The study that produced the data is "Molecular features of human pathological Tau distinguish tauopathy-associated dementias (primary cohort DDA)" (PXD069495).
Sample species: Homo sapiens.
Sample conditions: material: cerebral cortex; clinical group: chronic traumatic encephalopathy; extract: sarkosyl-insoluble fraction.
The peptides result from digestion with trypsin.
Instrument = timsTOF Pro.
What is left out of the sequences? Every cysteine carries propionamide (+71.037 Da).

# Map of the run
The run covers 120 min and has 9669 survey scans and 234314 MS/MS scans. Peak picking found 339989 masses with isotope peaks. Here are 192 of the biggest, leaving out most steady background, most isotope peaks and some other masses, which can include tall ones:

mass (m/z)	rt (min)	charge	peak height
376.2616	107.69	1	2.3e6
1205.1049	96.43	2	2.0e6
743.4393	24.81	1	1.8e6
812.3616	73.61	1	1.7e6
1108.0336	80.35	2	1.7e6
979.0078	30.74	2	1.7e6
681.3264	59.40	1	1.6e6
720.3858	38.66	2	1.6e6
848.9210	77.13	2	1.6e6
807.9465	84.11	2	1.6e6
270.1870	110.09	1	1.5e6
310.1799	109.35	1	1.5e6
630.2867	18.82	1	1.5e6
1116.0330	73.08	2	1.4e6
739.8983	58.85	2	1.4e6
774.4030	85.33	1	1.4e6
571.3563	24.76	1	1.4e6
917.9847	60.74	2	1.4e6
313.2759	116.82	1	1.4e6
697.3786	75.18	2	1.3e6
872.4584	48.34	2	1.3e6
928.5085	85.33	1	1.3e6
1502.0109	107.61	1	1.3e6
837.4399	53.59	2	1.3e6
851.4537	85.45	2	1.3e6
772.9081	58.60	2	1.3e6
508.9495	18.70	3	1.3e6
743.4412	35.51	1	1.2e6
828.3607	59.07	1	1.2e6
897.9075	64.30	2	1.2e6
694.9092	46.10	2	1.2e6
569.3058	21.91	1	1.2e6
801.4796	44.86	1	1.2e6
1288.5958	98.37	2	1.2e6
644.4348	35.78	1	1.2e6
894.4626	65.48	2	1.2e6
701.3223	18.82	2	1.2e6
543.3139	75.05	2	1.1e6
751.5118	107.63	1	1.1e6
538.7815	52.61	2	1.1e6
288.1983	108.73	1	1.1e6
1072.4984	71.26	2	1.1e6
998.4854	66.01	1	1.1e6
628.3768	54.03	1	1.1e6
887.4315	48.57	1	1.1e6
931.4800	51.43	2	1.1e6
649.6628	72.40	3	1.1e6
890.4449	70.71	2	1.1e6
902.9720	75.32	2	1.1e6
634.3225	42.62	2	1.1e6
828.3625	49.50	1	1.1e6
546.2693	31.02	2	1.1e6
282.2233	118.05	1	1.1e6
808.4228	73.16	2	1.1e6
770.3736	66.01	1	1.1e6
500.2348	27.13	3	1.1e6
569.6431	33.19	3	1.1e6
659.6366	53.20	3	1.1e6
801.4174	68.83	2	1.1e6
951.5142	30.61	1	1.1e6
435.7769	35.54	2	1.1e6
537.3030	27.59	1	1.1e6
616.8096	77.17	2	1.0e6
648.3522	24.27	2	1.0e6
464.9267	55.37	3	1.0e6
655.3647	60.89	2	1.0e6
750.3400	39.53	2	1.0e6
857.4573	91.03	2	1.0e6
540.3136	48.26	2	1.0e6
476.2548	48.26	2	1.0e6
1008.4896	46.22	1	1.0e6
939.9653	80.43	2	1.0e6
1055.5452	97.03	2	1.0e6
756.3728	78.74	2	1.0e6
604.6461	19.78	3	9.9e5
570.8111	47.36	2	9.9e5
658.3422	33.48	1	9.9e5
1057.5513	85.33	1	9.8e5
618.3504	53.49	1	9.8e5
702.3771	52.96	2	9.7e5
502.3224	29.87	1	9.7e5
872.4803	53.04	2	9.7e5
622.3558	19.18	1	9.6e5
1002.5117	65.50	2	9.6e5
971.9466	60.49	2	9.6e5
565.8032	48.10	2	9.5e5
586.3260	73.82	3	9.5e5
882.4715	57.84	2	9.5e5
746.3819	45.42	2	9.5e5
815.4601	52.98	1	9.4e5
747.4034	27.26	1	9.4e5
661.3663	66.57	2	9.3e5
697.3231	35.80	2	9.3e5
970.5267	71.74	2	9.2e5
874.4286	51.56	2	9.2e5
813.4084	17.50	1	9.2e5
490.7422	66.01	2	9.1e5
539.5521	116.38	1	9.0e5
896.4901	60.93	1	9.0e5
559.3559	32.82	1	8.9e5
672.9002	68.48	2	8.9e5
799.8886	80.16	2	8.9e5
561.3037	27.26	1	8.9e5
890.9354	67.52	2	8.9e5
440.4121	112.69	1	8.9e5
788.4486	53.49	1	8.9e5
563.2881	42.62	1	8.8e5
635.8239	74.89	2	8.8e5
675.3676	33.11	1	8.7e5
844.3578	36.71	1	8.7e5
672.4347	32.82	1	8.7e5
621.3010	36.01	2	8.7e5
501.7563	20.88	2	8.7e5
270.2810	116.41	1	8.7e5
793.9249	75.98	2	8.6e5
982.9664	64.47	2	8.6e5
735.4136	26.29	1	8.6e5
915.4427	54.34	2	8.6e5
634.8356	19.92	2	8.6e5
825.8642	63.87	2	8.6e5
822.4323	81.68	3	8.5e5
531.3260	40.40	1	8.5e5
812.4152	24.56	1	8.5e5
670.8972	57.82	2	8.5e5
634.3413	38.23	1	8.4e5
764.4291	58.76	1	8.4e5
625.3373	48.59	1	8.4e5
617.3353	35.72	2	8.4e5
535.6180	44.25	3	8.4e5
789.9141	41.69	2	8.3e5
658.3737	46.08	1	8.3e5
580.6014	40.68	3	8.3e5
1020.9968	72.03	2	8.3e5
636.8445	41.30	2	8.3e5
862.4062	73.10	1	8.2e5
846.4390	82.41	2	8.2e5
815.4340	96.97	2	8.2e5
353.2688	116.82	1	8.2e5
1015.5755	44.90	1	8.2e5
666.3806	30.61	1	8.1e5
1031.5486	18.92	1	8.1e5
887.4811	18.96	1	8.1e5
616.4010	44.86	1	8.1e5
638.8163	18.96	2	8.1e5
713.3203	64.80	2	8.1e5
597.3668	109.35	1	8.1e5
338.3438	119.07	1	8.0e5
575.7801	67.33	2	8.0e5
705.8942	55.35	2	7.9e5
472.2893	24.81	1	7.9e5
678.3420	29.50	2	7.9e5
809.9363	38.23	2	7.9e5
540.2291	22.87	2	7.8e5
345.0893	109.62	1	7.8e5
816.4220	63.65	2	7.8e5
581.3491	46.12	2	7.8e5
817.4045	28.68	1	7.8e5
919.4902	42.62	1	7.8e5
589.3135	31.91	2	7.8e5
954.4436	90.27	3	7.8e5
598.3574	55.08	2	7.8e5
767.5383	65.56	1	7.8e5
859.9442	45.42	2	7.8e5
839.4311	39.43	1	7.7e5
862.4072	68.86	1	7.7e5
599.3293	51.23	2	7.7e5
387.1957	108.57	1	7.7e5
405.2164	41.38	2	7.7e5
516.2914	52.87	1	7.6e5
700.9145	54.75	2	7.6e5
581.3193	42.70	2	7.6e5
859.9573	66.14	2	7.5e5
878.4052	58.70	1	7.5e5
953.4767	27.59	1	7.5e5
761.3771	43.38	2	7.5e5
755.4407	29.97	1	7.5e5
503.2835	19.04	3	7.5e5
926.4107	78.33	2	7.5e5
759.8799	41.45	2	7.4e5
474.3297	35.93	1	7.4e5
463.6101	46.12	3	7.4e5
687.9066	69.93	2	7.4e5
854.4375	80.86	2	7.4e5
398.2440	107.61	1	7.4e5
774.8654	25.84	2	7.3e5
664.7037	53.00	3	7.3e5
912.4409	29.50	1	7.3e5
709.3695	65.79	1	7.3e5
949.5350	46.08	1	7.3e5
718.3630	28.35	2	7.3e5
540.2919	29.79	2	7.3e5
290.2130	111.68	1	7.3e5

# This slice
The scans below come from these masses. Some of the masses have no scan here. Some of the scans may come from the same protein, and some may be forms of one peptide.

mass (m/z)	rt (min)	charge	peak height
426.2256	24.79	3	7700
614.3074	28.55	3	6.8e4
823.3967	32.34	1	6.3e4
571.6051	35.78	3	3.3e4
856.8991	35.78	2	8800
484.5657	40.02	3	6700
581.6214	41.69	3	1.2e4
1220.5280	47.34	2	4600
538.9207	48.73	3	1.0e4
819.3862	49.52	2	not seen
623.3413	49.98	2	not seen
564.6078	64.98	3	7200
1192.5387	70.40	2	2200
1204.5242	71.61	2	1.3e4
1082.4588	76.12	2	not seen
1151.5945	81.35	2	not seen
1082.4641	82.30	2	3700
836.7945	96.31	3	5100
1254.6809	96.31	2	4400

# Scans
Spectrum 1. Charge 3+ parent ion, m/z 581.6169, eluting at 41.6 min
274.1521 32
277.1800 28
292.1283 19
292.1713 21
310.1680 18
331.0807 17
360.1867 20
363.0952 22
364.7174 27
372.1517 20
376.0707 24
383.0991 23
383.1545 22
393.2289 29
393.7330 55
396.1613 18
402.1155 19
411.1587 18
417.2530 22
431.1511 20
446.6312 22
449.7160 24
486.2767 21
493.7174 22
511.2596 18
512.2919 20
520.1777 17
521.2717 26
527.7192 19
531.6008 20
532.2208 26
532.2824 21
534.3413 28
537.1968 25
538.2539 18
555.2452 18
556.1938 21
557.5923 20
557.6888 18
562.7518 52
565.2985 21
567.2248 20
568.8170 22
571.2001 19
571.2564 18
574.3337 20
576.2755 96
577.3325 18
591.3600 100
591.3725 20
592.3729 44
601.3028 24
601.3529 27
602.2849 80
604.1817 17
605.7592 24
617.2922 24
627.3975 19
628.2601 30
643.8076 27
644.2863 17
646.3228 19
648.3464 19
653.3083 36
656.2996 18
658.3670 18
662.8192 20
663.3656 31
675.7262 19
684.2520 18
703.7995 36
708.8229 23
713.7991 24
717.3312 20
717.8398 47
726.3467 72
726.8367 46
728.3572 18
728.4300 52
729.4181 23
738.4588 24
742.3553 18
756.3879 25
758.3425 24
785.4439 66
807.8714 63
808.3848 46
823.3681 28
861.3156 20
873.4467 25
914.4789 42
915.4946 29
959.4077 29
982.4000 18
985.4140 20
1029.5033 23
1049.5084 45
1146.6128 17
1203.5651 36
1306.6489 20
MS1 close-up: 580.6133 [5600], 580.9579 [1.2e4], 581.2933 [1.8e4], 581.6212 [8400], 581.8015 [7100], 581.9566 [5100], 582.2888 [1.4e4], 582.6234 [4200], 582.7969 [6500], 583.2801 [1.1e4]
Peak labels: 534.3413 [y4]; 591.3600 [y5]; 728.4300 [y6]; 364.7174 [y6(2+)]; 785.4439 [y7]; 393.2289 [y7(2+)]; 914.4789 [y8]; 1029.5033 [y9]; 1203.5651 [y10]; 602.2849 [y10(2+)]; 726.3467 [y12(2+)]; 807.8714 [y13(2+)]; 292.1713 [b2]; 574.3337 [y5-17]; 643.8076 [y11-18(2+)]; 644.2863 [y11-17(2+)]; 717.3312 [y12-18(2+)]; 717.8398 [y12-17(2+)]; 274.1521 [b2-18]; 417.2530 [int(GIFV)]
Top candidate: KYFTCDEGHGIFVR
Reliability: 0.99
Not ruled out: nothing close
Protein: Dynactin subunit 1 (DCTN1, Q14203)

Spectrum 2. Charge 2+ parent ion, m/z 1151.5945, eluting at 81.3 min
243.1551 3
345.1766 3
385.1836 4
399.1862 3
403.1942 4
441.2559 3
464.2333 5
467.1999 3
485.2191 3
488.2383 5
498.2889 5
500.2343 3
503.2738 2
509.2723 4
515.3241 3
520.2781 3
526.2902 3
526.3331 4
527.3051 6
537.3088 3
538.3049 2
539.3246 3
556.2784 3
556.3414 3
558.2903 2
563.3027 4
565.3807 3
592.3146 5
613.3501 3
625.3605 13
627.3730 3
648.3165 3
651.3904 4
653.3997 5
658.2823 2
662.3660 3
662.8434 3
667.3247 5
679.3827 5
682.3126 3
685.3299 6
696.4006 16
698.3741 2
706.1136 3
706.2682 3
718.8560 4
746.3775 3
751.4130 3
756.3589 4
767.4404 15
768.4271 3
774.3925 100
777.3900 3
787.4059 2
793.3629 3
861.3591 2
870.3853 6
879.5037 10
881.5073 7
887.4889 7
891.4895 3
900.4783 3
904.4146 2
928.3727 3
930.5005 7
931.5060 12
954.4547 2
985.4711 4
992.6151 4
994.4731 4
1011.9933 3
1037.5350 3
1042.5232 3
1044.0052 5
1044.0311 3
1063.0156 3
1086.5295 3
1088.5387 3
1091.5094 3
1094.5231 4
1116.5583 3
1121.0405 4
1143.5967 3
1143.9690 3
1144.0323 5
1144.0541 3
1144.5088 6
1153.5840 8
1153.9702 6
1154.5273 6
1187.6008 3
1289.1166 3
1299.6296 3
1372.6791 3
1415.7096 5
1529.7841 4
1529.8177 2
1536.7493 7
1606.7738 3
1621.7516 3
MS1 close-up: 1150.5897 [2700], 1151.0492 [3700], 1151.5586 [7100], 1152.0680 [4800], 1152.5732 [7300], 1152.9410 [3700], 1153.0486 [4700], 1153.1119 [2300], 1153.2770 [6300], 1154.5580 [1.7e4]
Peak labels: 563.3027 [y4]; 774.3925 [y7]; 887.4889 [y8]; 558.2903 [y10(2+)]; 1372.6791 [y12]; 1606.7738 [y14]; 625.3605 [b6]; 696.4006 [b7]; 767.4404 [b8]; 930.5005 [b9]; 1187.6008 [b11]; 1415.7096 [b13]; 1044.0052 [y19-17(2+)]; 537.3088 [b5-17]; 679.3827 [b7-17]; 1042.5232 [b10-17]
Top candidate: VVNQLAAAYEQDLLPGGCTLR
Reliability: 0.90
Not ruled out: nothing close
Protein: Mitochondrial disaggregase (CLPB, Q9H078)

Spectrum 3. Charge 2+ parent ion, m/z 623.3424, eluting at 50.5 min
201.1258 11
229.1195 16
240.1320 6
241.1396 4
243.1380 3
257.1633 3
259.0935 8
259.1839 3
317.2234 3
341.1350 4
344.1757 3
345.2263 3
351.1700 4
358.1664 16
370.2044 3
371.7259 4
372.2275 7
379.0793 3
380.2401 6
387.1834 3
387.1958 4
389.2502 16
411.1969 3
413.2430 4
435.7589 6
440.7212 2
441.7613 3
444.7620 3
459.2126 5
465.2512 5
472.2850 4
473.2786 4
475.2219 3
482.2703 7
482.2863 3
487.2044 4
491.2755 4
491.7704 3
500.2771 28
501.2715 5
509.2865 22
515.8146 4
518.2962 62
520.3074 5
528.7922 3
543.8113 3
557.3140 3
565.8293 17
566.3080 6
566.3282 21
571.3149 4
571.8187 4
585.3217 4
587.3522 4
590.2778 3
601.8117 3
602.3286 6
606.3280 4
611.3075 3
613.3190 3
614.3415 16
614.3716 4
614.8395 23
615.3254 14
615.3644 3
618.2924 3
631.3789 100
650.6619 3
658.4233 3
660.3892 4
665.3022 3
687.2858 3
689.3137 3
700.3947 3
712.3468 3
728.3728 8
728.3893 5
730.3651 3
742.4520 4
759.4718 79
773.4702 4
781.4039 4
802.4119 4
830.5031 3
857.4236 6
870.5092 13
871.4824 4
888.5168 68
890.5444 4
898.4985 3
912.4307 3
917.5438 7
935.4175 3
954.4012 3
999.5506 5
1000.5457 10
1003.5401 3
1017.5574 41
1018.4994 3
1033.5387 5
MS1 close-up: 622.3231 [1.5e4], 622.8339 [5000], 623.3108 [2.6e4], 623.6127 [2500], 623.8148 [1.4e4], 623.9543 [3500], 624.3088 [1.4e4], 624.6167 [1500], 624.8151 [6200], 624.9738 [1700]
Peak labels: 389.2502 [y3]; 518.2962 [y4]; 631.3789 [y5]; 759.4718 [y6]; 380.2401 [y6(2+)]; 888.5168 [y7]; 444.7620 [y7(2+)]; 1017.5574 [y8]; 509.2865 [y8(2+)]; 565.8293 [y9(2+)]; 229.1195 [b2]; 358.1664 [b3]; 487.2044 [b4]; 728.3893 [b6]; 857.4236 [b7]; 372.2275 [y3-17]; 500.2771 [y4-18]; 501.2715 [y4-17]; 742.4520 [y6-17]; 371.7259 [y6-17(2+)]; 870.5092 [y7-18]; 871.4824 [y7-17]; 435.7589 [y7-18(2+)]; 999.5506 [y8-18]; 1000.5457 [y8-17]; 557.3140 [y9-17(2+)]; 201.1258 [a2]; 459.2126 [a4]; 614.3415 [p-18(2+)]; 259.0935 [int(EE)]; 566.3282 [y9(2+) 13C]; 614.8395 [p-18(2+) 13C]
Top candidate: DLEEKLETLR
Reliability: 0.99
Not ruled out: nothing close
Protein: Dynactin subunit 1 (DCTN1, Q14203)

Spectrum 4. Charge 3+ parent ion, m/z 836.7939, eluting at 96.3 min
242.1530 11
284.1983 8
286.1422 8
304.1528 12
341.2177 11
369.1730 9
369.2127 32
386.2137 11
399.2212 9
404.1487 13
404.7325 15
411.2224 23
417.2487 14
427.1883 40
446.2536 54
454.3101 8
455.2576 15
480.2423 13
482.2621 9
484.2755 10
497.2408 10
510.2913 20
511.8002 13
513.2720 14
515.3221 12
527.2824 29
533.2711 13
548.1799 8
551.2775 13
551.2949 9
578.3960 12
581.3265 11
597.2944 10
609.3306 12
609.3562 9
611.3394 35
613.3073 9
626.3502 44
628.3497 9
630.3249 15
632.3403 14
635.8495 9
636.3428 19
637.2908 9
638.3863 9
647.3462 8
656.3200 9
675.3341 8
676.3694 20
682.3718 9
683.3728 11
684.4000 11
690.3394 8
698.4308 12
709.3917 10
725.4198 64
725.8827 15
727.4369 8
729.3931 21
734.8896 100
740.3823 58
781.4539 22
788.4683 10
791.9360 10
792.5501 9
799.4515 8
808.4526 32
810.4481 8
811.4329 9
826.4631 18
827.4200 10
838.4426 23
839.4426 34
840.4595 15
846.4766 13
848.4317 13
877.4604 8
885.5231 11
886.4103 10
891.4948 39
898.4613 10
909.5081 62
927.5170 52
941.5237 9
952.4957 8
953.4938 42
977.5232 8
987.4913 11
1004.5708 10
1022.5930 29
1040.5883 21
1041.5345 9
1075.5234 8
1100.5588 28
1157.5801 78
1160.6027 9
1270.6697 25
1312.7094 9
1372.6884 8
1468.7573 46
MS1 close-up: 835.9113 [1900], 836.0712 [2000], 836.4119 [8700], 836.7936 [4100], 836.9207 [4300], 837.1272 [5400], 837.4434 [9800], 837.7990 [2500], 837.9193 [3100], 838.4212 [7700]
Peak labels: 411.2224 [y3]; 510.2913 [y4]; 611.3394 [y5]; 740.3823 [y6]; 839.4426 [y7]; 953.4938 [y8]; 1100.5588 [y9]; 1157.5801 [y10]; 1270.6697 [y11]; 1468.7573 [y13]; 734.8896 [y13(2+)]; 242.1530 [b2]; 341.2177 [b3]; 527.2824 [b5]; 626.3502 [b6]; 725.4198 [b7]; 826.4631 [b8]; 927.5170 [b9]; 1040.5883 [b10]; 725.8827 [y13-18(2+)]; 609.3306 [b6-17]; 808.4526 [b8-18]; 909.5081 [b9-18]; 1022.5930 [b10-18]; 369.2127 [int(PTIG)]; 630.3249 [int(PTIGFN)]
Top candidate: LQVGEVVTTIPTIGFNVETVTYK
Reliability: 0.99
Not ruled out: nothing close
Protein: ADP-ribosylation factor-like protein 1 (ARL1, P40616)

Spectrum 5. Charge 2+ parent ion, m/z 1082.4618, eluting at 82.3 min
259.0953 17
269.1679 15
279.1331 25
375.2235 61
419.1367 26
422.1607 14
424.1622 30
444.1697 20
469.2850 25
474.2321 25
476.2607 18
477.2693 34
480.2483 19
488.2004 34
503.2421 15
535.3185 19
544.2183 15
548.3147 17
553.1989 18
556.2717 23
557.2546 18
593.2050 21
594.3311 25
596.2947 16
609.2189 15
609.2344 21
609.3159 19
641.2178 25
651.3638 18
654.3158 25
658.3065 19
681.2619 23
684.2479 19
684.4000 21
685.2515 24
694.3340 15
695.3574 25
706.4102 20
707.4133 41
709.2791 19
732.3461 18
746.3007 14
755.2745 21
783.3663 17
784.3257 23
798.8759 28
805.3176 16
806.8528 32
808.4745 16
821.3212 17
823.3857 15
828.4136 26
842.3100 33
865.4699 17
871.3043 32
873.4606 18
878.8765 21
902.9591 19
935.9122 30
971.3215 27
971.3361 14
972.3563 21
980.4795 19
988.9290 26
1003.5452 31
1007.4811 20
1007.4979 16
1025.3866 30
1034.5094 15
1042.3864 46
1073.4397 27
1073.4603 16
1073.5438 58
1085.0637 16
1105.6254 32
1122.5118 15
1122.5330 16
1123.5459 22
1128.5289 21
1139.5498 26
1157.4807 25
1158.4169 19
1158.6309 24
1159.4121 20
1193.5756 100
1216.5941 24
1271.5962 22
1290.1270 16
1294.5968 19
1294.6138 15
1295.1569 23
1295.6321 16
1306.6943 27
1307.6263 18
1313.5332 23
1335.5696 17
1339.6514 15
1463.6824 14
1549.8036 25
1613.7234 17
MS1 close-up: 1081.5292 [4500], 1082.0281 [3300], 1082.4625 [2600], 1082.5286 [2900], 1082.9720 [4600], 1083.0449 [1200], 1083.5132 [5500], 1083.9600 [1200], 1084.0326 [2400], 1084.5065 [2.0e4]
Peak labels: 375.2235 [y3]; 694.3340 [y6]; 823.3857 [y7]; 1007.4979 [y9]; 1122.5330 [y10]; 1193.5756 [y11]; 1294.6138 [y12]; 553.1989 [b4]; 684.2479 [b5]; 755.2745 [b6]; 971.3361 [b8]; 1042.3864 [b9]; 1463.6824 [y14-17]; 732.3461 [y14-17(2+)]; 1073.4603 [p-18(2+)]; 1123.5459 [y10 13C]
Top candidate: YMEEMADTADAIEM[Oxidation]ATLDK
Reliability: 0.99
Not ruled out: nothing close
Protein: Dynactin subunit 1 (DCTN1, Q14203)
Probable co-eluting peptide: ETQEEAGIEAGQLTIIEGFK, charge 2, m/z 1082.05; its peaks: 480.2483 [y4]; 488.2004 [b4]; 706.4102 [y6]; 1105.6254 [y10]

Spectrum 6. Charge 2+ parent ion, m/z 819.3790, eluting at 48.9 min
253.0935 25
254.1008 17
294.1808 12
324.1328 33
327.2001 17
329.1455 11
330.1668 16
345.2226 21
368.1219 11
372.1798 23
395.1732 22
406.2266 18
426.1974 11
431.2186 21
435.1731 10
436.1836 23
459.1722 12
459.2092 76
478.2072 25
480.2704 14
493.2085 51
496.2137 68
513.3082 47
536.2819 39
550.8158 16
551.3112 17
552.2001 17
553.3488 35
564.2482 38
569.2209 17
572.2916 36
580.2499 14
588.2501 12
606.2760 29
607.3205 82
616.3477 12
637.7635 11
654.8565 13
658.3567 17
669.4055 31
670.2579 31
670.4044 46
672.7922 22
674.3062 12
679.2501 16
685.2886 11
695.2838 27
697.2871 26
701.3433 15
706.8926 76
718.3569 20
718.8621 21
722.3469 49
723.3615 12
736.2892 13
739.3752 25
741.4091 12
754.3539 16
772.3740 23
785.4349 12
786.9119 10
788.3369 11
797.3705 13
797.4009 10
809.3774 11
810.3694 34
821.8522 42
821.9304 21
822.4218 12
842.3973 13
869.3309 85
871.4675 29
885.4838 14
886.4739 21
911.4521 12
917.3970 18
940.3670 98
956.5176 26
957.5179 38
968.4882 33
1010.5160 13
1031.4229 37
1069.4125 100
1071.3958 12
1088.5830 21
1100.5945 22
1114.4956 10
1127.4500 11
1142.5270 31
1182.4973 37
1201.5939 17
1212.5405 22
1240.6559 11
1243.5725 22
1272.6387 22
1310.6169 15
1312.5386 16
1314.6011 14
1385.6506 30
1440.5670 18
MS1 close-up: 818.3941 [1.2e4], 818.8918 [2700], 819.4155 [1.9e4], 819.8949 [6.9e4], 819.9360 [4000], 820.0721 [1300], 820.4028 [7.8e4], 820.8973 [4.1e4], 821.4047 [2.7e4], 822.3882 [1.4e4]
Peak labels: 294.1808 [y2]; 536.2819 [y5]; 607.3205 [y6]; 722.3469 [y7]; 968.4882 [y9]; 1142.5270 [y10]; 1243.5725 [y11]; 1314.6011 [y12]; 1385.6506 [y13]; 253.0935 [b2]; 324.1328 [b3]; 395.1732 [b4]; 496.2137 [b5]; 670.2579 [b6]; 1031.4229 [b9]; 580.2499 [b11(2+)]; 672.7922 [b13(2+)]; 478.2072 [b5-18]; 810.3694 [p-18(2+)]
Top candidate: HDAATCFVDAGNAFK
Reliability: 0.99
Not ruled out: nothing close
Protein: Alpha-soluble NSF attachment protein (NAPA, P54920)
Probable co-eluting peptide: AEQWNVNYVETSAK, charge 2, m/z 819.89; its peaks: 329.1455 [b3]; 406.2266 [y4]; 797.4009 [y7]; 911.4521 [y8]; 1010.5160 [y9]

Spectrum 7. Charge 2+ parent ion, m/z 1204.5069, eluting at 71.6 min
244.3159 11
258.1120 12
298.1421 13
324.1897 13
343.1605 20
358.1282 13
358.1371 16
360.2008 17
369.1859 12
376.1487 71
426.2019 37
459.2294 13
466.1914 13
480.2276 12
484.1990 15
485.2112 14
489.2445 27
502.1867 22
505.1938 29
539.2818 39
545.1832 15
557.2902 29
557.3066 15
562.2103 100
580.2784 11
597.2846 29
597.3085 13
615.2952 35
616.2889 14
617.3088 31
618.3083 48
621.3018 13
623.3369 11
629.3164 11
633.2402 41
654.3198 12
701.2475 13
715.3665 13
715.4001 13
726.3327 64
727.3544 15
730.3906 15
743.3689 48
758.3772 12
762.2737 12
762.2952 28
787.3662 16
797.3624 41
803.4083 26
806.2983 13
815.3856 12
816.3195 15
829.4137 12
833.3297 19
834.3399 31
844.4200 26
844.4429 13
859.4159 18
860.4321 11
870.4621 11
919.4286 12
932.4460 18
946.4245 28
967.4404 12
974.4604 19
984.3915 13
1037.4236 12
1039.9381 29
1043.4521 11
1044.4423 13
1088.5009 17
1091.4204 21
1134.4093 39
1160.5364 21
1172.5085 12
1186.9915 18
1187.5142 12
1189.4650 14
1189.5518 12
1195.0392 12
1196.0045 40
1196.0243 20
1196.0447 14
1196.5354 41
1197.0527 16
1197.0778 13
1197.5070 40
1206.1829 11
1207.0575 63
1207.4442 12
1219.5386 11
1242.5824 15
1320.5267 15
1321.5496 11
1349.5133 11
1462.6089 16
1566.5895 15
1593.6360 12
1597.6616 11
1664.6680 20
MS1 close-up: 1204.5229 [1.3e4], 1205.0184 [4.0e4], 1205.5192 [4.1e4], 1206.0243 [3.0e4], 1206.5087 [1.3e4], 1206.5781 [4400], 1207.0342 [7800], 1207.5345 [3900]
Peak labels: 360.2008 [y3]; 489.2445 [y4]; 617.3088 [y5]; 730.3906 [y6]; 859.4159 [y7]; 974.4604 [y8]; 1088.5009 [y9]; 1219.5386 [y10]; 1462.6089 [y12]; 1593.6360 [y13]; 1664.6680 [y14]; 1039.9381 [y18(2+)]; 615.2952 [b6]; 815.3856 [b8]; 946.4245 [b9]; 1320.5267 [b12]; 484.1990 [b5-18]; 597.2846 [b6-18]; 726.3327 [b7-18]; 797.3624 [b8-18]; 1043.4521 [b10-17]; 1196.0045 [p-17(2+)]
Top candidate: ETVGDLEAMNEMNDELQENAR
Reliability: 0.90
Not ruled out: nothing close
Protein: Dynactin subunit 1 (DCTN1, Q14203)
Probable co-eluting peptide: DNLTLWTSDTQGDEAEAGEGGEN, charge 2, m/z 1205.00; its peaks: 343.1605 [b3]; 376.1487 [y4]; 505.1938 [y5]; 557.2902 [b5]; 562.2103 [y6]; 743.3689 [b6]; 762.2952 [y8]; 833.3297 [y9]; 844.4200 [b7]

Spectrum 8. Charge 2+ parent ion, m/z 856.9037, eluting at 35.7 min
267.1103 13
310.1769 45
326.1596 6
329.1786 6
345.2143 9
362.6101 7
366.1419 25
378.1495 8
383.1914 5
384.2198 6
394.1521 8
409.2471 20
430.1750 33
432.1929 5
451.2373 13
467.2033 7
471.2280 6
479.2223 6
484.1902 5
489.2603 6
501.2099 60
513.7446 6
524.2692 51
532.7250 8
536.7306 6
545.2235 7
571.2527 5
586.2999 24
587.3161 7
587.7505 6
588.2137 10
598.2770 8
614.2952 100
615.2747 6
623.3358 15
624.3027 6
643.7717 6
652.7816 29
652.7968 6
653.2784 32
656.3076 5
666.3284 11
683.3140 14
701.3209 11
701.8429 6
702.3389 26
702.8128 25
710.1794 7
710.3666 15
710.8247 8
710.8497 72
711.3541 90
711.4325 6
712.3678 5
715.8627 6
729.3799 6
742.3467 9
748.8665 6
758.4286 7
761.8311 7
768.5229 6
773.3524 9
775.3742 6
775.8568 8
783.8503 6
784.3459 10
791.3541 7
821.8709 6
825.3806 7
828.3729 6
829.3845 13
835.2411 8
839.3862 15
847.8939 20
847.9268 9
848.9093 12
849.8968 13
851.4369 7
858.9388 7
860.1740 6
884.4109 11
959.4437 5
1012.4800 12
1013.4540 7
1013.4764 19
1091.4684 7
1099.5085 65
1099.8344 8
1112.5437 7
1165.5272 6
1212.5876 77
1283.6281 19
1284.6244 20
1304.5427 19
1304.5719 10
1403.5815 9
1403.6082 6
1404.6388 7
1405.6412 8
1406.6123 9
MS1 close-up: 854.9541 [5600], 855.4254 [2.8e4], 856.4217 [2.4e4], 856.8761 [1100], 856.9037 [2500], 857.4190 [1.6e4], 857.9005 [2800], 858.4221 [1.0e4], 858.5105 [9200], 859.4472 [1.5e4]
Peak labels: 310.1769 [y2]; 409.2471 [y3]; 524.2692 [y4]; 623.3358 [y5]; 710.3666 [y6]; 884.4109 [y7]; 1012.4800 [y8]; 1099.5085 [y9]; 1212.5876 [y10]; 1283.6281 [y11]; 710.8497 [y12(2+)]; 775.3742 [y13(2+)]; 430.1750 [b3]; 501.2099 [b4]; 614.2952 [b5]; 701.3209 [b6]; 829.3845 [b7]; 1304.5719 [b11]; 652.7816 [b11(2+)]; 1403.6082 [b12]; 783.8503 [b13(2+)]; 598.2770 [y10-17(2+)]; 701.8429 [y12-18(2+)]; 702.3389 [y12-17(2+)]; 683.3140 [b6-18]; 536.7306 [b9-18(2+)]; 643.7717 [b11-18(2+)]; 586.2999 [a5]; 847.8939 [p-18(2+)]; 267.1103 [int(EH)]; 653.2784 [b11(2+) 13C]; 711.3541 [y12(2+) 13C]; 784.3459 [b13(2+) 13C]; 1284.6244 [y11 13C]
Top candidate: YEHALSQCSVDVYK
Reliability: 0.99
Not ruled out: nothing close
Protein: Dynactin subunit 1 (DCTN1, Q14203)

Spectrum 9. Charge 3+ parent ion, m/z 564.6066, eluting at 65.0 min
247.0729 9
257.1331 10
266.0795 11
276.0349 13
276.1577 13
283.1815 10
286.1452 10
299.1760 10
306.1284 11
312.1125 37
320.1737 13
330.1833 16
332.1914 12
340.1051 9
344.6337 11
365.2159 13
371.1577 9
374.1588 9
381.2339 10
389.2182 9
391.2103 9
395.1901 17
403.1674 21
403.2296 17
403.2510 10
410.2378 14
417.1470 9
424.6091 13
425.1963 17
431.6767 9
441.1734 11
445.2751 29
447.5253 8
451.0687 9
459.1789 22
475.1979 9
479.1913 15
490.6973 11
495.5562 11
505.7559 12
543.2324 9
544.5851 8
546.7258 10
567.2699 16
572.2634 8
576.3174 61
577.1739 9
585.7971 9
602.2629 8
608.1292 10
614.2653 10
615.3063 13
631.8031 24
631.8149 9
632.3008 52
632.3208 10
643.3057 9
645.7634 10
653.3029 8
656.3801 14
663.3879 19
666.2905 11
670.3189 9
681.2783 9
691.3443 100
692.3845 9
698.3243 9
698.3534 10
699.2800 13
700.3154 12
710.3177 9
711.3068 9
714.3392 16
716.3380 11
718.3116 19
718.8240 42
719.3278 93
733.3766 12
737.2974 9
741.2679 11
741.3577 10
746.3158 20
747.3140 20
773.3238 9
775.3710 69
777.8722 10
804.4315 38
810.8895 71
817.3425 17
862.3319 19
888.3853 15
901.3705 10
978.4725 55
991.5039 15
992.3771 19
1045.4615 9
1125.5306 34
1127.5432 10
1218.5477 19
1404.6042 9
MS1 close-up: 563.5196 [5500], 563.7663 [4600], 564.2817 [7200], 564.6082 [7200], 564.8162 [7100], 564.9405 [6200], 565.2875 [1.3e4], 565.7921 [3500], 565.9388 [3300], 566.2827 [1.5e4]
Peak labels: 332.1914 [y3]; 445.2751 [y4]; 576.3174 [y5]; 691.3443 [y6]; 804.4315 [y7]; 978.4725 [y8]; 1125.5306 [y9]; 631.8031 [y10(2+)]; 718.8240 [y11(2+)]; 775.3710 [y12(2+)]; 810.8895 [y13(2+)]; 567.2699 [b5]; 714.3392 [b6]; 888.3853 [b7]; 710.3177 [y11-17(2+)]; 403.1674 [int(CID)]; 425.1963 [int(LCH)]; 459.1789 [int(CHF)]; 572.2634 [int(LCHF)]
Top candidate: AALCHFCIDMLNAK
Reliability: 0.99
Not ruled out: nothing close
Protein: Alpha-soluble NSF attachment protein (NAPA, P54920)

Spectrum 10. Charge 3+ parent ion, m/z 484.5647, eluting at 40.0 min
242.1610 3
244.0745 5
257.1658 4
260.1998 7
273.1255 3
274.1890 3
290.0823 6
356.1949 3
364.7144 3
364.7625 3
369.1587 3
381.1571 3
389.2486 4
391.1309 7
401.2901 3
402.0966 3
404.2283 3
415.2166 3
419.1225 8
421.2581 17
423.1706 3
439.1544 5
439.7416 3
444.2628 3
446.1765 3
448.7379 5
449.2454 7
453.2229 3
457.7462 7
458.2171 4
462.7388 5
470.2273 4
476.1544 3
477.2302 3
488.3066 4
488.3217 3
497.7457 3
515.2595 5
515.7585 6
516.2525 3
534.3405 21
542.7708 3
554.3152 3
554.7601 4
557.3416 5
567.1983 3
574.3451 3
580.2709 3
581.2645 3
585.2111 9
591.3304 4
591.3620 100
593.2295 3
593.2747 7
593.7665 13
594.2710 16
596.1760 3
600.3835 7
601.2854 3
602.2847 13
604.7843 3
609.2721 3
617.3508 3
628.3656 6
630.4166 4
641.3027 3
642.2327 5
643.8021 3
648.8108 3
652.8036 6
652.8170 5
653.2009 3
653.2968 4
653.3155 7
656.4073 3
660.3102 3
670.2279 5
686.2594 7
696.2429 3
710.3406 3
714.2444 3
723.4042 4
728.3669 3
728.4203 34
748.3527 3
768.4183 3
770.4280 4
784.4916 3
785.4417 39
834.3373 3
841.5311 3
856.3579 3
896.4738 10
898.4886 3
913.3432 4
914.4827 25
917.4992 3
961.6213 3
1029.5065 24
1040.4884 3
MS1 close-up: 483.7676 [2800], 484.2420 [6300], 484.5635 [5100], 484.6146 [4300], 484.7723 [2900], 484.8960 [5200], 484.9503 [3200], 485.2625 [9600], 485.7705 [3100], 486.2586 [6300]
Against scan 1, the neutral mass is about 291.16 Da lighter. Recurring here: scan 1's y4, y5, y6, y6(2+), y7, y8, y9 and y10(2+).
Peak labels: 274.1890 [y2]; 421.2581 [y3]; 534.3405 [y4]; 591.3620 [y5]; 728.4203 [y6]; 364.7144 [y6(2+)]; 785.4417 [y7]; 914.4827 [y8]; 457.7462 [y8(2+)]; 1029.5065 [y9]; 515.2595 [y9(2+)]; 602.2847 [y10(2+)]; 652.8036 [y11(2+)]; 423.1706 [b3]; 404.2283 [y3-17]; 768.4183 [y7-17]; 896.4738 [y8-18]; 448.7379 [y8-18(2+)]; 593.2747 [y10-18(2+)]; 593.7665 [y10-17(2+)]; 643.8021 [y11-18(2+)]; 290.0823 [int(CD)]; 391.1309 [int(TCD)]; 419.1225 [int(CDE)]; 439.1544 [int(DEGH)]; 515.7585 [y9(2+) 13C]; 594.2710 [y10-17(2+) 13C]
Top candidate: FTCDEGHGIFVR
Reliability: 0.99
Not ruled out: nothing close
Protein: Dynactin subunit 1 (DCTN1, Q14203)

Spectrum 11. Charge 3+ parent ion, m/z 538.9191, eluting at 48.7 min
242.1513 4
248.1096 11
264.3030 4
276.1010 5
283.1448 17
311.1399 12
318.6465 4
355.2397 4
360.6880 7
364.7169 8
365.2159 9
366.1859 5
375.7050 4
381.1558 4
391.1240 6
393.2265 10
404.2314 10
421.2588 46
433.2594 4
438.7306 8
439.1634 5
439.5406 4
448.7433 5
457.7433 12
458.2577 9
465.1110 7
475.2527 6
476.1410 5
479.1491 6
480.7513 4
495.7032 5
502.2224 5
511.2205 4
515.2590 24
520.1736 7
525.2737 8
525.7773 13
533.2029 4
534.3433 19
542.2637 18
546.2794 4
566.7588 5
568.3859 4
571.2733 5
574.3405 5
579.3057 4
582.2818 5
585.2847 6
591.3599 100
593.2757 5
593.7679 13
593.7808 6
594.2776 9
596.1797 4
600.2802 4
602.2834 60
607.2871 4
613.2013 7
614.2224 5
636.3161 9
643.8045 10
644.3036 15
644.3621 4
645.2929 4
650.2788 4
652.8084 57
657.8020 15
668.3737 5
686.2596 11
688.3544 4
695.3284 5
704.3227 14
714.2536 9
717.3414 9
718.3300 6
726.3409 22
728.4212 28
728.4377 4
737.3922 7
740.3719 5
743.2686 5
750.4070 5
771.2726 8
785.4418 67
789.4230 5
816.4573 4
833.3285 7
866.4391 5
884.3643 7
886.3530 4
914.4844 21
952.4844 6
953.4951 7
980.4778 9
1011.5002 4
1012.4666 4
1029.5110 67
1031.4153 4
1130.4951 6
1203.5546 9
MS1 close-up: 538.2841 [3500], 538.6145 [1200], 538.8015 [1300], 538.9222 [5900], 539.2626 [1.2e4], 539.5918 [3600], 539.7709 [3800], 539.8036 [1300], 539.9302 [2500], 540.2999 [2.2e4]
Against scan 1, the neutral mass is about 128.09 Da lighter. Recurring here: scan 1's y6(2+), y7, y7(2+), y8, y9, y10, y10(2+) and y12(2+).
Peak labels: 421.2588 [y3]; 534.3433 [y4]; 591.3599 [y5]; 728.4212 [y6]; 364.7169 [y6(2+)]; 785.4418 [y7]; 393.2265 [y7(2+)]; 914.4844 [y8]; 457.7433 [y8(2+)]; 1029.5110 [y9]; 515.2590 [y9(2+)]; 1203.5546 [y10]; 602.2834 [y10(2+)]; 652.8084 [y11(2+)]; 726.3409 [y12(2+)]; 311.1399 [b2]; 404.2314 [y3-17]; 574.3405 [y5-17]; 448.7433 [y8-18(2+)]; 1011.5002 [y9-18]; 593.2757 [y10-18(2+)]; 593.7679 [y10-17(2+)]; 643.8045 [y11-18(2+)]; 717.3414 [y12-18(2+)]; 283.1448 [a2]; 276.1010 [int(TC)]; 520.1736 [int(TCDE)]; 593.7808 [y10-18(2+) 13C]; 644.3036 [y11-18(2+) 13C]
Top candidate: YFTCDEGHGIFVR
Reliability: 0.99
Not ruled out: nothing close
Protein: Dynactin subunit 1 (DCTN1, Q14203)

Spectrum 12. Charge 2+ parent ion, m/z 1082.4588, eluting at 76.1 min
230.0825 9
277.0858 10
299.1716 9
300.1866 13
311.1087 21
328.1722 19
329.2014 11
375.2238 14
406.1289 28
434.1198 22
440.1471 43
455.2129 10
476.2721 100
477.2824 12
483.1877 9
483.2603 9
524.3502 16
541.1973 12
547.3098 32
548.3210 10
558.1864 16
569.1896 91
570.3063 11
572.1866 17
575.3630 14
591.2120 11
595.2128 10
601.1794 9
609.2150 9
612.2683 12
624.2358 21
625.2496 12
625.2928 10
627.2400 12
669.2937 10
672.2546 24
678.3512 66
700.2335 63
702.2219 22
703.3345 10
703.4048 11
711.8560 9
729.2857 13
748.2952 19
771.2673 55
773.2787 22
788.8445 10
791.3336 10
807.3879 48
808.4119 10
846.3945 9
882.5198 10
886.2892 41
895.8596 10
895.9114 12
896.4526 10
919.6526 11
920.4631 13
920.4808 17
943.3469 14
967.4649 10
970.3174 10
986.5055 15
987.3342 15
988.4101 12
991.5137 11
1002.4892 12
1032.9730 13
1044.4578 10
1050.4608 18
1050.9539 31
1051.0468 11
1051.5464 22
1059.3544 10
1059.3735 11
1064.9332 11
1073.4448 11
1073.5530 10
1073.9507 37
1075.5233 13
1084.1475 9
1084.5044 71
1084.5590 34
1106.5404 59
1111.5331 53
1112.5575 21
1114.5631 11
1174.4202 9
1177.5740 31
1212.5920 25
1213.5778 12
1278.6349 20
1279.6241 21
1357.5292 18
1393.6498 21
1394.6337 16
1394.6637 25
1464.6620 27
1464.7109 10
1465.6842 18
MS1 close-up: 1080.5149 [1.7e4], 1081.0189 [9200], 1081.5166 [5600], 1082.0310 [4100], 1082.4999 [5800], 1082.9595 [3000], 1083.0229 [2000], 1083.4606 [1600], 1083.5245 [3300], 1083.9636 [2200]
Peak labels: 375.2238 [y3]; 476.2721 [y4]; 547.3098 [y5]; 678.3512 [y6]; 807.3879 [y7]; 920.4808 [y8]; 991.5137 [y9]; 1106.5404 [y10]; 1177.5740 [y11]; 1278.6349 [y12]; 1393.6498 [y13]; 1464.7109 [y14]; 311.1087 [b2]; 440.1471 [b3]; 569.1896 [b4]; 700.2335 [b5]; 771.2673 [b6]; 886.2892 [b7]; 987.3342 [b8]; 1357.5292 [b12]; 541.1973 [a4]; 1050.4608 [p-64(2+)]; 1073.4448 [p-18(2+)]; 1073.9507 [p-17(2+)]; 277.0858 [int(M[Oxidation]E)]; 406.1289 [int(M[Oxidation]EE)]; 1050.9539 [p-64(2+) 13C]; 1394.6637 [y13 13C]
Top candidate: YM[Oxidation]EEMADTADAIEMATLDK
Reliability: 0.99
Not ruled out: nothing close
Protein: Dynactin subunit 1 (DCTN1, Q14203)

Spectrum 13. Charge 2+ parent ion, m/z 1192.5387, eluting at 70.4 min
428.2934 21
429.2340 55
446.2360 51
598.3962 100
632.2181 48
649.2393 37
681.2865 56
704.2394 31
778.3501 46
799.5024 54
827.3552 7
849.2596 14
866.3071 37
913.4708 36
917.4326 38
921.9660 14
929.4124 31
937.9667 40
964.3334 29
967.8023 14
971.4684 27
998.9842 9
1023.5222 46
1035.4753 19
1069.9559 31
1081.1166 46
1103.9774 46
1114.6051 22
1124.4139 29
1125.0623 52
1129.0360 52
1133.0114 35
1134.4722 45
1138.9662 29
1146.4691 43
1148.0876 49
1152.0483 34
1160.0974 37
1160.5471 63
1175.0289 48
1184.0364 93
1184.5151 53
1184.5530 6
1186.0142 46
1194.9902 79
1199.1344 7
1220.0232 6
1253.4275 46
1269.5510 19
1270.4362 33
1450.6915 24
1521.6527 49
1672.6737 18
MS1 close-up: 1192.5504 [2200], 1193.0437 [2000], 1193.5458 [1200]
Peak labels: 428.2934 [y4]; 598.3962 [y6]; 866.3071 [b7]; 1270.4362 [b11]; 849.2596 [b7-17]; 1253.4275 [b11-17]; 1160.5471 [p-64(2+)]; 1184.0364 [p-17(2+)]
Top candidate: QDM[Oxidation]EQAM[Oxidation]TSSEMANSLGLPALK
Reliability: 0.40
Not ruled out: QDMEQAM[Oxidation]TSSEM[Oxidation]ANSLGLPALK - 0.15
Protein: ADP-ribosylation factor-like protein 1 (ARL1, P40616), if the peptide is right

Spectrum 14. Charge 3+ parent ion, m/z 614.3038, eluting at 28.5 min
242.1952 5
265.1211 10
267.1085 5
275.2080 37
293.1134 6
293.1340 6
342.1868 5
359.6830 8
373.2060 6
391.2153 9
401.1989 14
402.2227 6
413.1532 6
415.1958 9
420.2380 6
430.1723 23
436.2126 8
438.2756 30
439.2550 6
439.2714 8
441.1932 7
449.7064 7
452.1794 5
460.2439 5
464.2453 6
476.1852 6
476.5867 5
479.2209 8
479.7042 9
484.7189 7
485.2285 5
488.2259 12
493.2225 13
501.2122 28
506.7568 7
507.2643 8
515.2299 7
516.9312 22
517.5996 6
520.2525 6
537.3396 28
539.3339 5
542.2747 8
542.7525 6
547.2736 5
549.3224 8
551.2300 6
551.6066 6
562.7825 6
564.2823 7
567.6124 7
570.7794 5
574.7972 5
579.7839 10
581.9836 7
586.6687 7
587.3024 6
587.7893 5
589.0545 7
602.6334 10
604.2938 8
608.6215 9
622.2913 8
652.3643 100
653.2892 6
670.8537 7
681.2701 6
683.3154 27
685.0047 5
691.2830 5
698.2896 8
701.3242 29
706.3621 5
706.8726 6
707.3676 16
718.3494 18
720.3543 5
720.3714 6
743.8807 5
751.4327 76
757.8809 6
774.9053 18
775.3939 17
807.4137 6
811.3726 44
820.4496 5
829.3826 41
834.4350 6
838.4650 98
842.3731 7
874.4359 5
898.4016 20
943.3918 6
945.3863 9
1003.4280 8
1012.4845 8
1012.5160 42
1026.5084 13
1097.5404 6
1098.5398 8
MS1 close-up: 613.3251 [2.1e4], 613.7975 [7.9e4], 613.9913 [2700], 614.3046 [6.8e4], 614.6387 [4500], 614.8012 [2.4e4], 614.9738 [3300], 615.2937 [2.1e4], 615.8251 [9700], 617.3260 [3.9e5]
Relative to scan 8, this peptide measures about 128.10 Da heavier. Recurring here: that scan's b3, b4, b6 and b7. Moved by the same mass: scan 8's y2 to 438.2756 (y3 here), y3 to 537.3396 (y4 here), y4 to 652.3643 (y5 here), y5 to 751.4327 (y6 here), y6 to 838.4650 (y7 here).
Peak labels: 275.2080 [y2]; 438.2756 [y3]; 537.3396 [y4]; 652.3643 [y5]; 751.4327 [y6]; 838.4650 [y7]; 1012.5160 [y8]; 506.7568 [y8(2+)]; 570.7794 [y9(2+)]; 670.8537 [y11(2+)]; 706.3621 [y12(2+)]; 774.9053 [y13(2+)]; 516.9312 [y13(3+)]; 293.1134 [b2]; 430.1723 [b3]; 501.2122 [b4]; 701.3242 [b6]; 829.3826 [b7]; 415.1958 [b7(2+)]; 1003.4280 [b8]; 820.4496 [y7-18]; 683.3154 [b6-18]; 811.3726 [b7-18]; 493.2225 [b8-18(2+)]; 265.1211 [a2]; 608.6215 [p-17(3+)]; 267.1085 [int(EH)]
Top candidate: YEHALSQCSVDVYKK
Reliability: 0.99
Not ruled out: nothing close
Protein: Dynactin subunit 1 (DCTN1, Q14203)

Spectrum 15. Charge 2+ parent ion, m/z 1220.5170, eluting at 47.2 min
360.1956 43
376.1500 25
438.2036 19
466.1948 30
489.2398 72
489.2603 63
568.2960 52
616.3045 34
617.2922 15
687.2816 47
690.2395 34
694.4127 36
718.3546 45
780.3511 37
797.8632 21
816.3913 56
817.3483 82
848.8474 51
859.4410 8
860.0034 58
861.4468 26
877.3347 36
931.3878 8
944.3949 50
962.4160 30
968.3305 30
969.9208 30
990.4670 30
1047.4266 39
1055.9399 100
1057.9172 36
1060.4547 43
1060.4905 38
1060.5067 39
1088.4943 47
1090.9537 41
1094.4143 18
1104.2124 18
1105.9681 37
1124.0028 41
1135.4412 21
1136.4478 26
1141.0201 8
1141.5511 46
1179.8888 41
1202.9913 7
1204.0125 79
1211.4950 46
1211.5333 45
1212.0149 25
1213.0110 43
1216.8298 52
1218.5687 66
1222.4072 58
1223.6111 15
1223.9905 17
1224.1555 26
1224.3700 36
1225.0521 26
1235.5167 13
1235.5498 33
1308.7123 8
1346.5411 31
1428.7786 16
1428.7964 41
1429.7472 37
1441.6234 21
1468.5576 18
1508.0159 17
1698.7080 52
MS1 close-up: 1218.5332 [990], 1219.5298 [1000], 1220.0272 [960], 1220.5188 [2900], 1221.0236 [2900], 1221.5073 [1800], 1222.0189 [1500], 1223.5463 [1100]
Compared with scan 7, the neutral mass is about 32.02 Da heavier. The peaks in common include scan 7's y3, y4 and y9. Moved by the same mass, divided by the ion's charge: that scan's y18(2+) to 1055.9399.
Peak labels: 360.1956 [y3]; 489.2398 [y4]; 617.2922 [y5]; 859.4410 [y7]; 1088.4943 [y9]; 1235.5167 [y10]; 848.8474 [y14(2+)]; 969.9208 [y16(2+)]; 1055.9399 [y18(2+)]; 962.4160 [b9]; 1346.5411 [y11-18]; 1047.4266 [y18-17(2+)]; 944.3949 [b9-18]; 1211.4950 [p-18(2+)]; 1212.0149 [p-17(2+)]
Top candidate: ETVGDLEAM[Oxidation]NEM[Oxidation]NDELQENAR
Reliability: 0.99
Not ruled out: nothing close
Protein: Dynactin subunit 1 (DCTN1, Q14203)

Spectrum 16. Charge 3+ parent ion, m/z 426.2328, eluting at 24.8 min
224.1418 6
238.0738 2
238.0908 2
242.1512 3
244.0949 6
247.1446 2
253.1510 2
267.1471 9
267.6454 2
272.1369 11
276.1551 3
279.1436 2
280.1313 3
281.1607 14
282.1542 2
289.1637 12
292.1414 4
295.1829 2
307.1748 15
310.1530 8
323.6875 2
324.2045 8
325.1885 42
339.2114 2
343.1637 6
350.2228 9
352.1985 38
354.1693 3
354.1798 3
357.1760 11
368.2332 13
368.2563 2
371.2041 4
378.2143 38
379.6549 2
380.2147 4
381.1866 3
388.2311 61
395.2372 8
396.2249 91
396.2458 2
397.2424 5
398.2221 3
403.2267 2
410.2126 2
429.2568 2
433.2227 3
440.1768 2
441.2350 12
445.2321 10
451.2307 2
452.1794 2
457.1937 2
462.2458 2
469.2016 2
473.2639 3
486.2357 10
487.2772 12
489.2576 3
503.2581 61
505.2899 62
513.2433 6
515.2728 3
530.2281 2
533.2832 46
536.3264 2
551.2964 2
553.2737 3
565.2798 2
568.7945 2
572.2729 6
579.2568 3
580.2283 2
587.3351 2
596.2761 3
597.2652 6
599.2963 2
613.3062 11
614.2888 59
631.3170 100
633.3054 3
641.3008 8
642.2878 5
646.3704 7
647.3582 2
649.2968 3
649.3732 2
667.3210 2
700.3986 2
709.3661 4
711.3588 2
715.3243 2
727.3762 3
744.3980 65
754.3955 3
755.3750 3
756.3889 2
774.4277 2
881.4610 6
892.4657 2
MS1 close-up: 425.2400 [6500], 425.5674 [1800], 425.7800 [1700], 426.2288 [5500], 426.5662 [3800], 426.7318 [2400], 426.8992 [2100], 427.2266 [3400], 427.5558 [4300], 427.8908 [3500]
Peak labels: 289.1637 [y2]; 388.2311 [y3]; 503.2581 [y4]; 631.3170 [y5]; 744.3980 [y6]; 881.4610 [y7]; 441.2350 [y7(2+)]; 242.1512 [b2]; 325.1885 [b3]; 396.2249 [b4]; 533.2832 [b5]; 267.1471 [b5(2+)]; 646.3704 [b6]; 323.6875 [b6(2+)]; 774.4277 [b7]; 445.2321 [b8(2+)]; 272.1369 [y2-17]; 371.2041 [y3-17]; 486.2357 [y4-17]; 613.3062 [y5-18]; 614.2888 [y5-17]; 727.3762 [y6-17]; 224.1418 [b2-18]; 307.1748 [b3-18]; 378.2143 [b4-18]; 515.2728 [b5-18]; 368.2332 [a4]; 505.2899 [a5]; 244.0949 [int(QD)]; 292.1414 [int(T[Dehydrated]AH)]; 343.1637 [int(QDV)]; 357.1760 [int(LQD)]
Top candidate: QLT[Dehydrated]AHLQDVNR
Reliability: 0.90
Not ruled out: nothing close
Protein: Dynactin subunit 1 (DCTN1, Q14203)

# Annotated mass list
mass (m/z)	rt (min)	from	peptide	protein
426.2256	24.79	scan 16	QLT[Dehydrated]AHLQDVNR	DCTN1
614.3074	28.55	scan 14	YEHALSQCSVDVYKK	DCTN1
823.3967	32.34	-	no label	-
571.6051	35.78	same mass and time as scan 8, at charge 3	YEHALSQCSVDVYK	DCTN1
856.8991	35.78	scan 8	YEHALSQCSVDVYK	DCTN1
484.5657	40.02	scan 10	FTCDEGHGIFVR	DCTN1
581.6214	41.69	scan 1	KYFTCDEGHGIFVR	DCTN1
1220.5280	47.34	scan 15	ETVGDLEAM[Oxidation]NEM[Oxidation]NDELQENAR	DCTN1
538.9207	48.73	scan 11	YFTCDEGHGIFVR	DCTN1
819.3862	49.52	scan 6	HDAATCFVDAGNAFK	NAPA
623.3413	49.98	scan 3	DLEEKLETLR	DCTN1
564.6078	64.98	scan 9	AALCHFCIDMLNAK	NAPA
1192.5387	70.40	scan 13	QDM[Oxidation]EQAM[Oxidation]TSSEMANSLGLPALK (only a guess)	ARL1, if the peptide is right
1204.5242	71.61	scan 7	ETVGDLEAMNEMNDELQENAR	DCTN1
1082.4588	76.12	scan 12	YM[Oxidation]EEMADTADAIEMATLDK	DCTN1
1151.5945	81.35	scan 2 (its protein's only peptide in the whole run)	VVNQLAAAYEQDLLPGGCTLR	CLPB (rests on one peptide)
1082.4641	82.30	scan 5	YMEEMADTADAIEM[Oxidation]ATLDK	DCTN1
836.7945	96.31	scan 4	LQVGEVVTTIPTIGFNVETVTYK	ARL1
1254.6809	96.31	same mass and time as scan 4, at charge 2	LQVGEVVTTIPTIGFNVETVTYK	ARL1

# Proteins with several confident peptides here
- Scans 1, 3, 5, 7, 8, 10, 11, 12, 14, 15 and 16: 9 peptides of Dynactin subunit 1 (DCTN1, Q14203). These scans cover residues 77-90, 226-235, 293-311, 459-479, 522-532 and 670-684 of its 1278 residues.
- Scans 6 and 9: 2 peptides of Alpha-soluble NSF attachment protein (NAPA, P54920). These scans cover residues 79-93 and 209-222 of its 295 residues.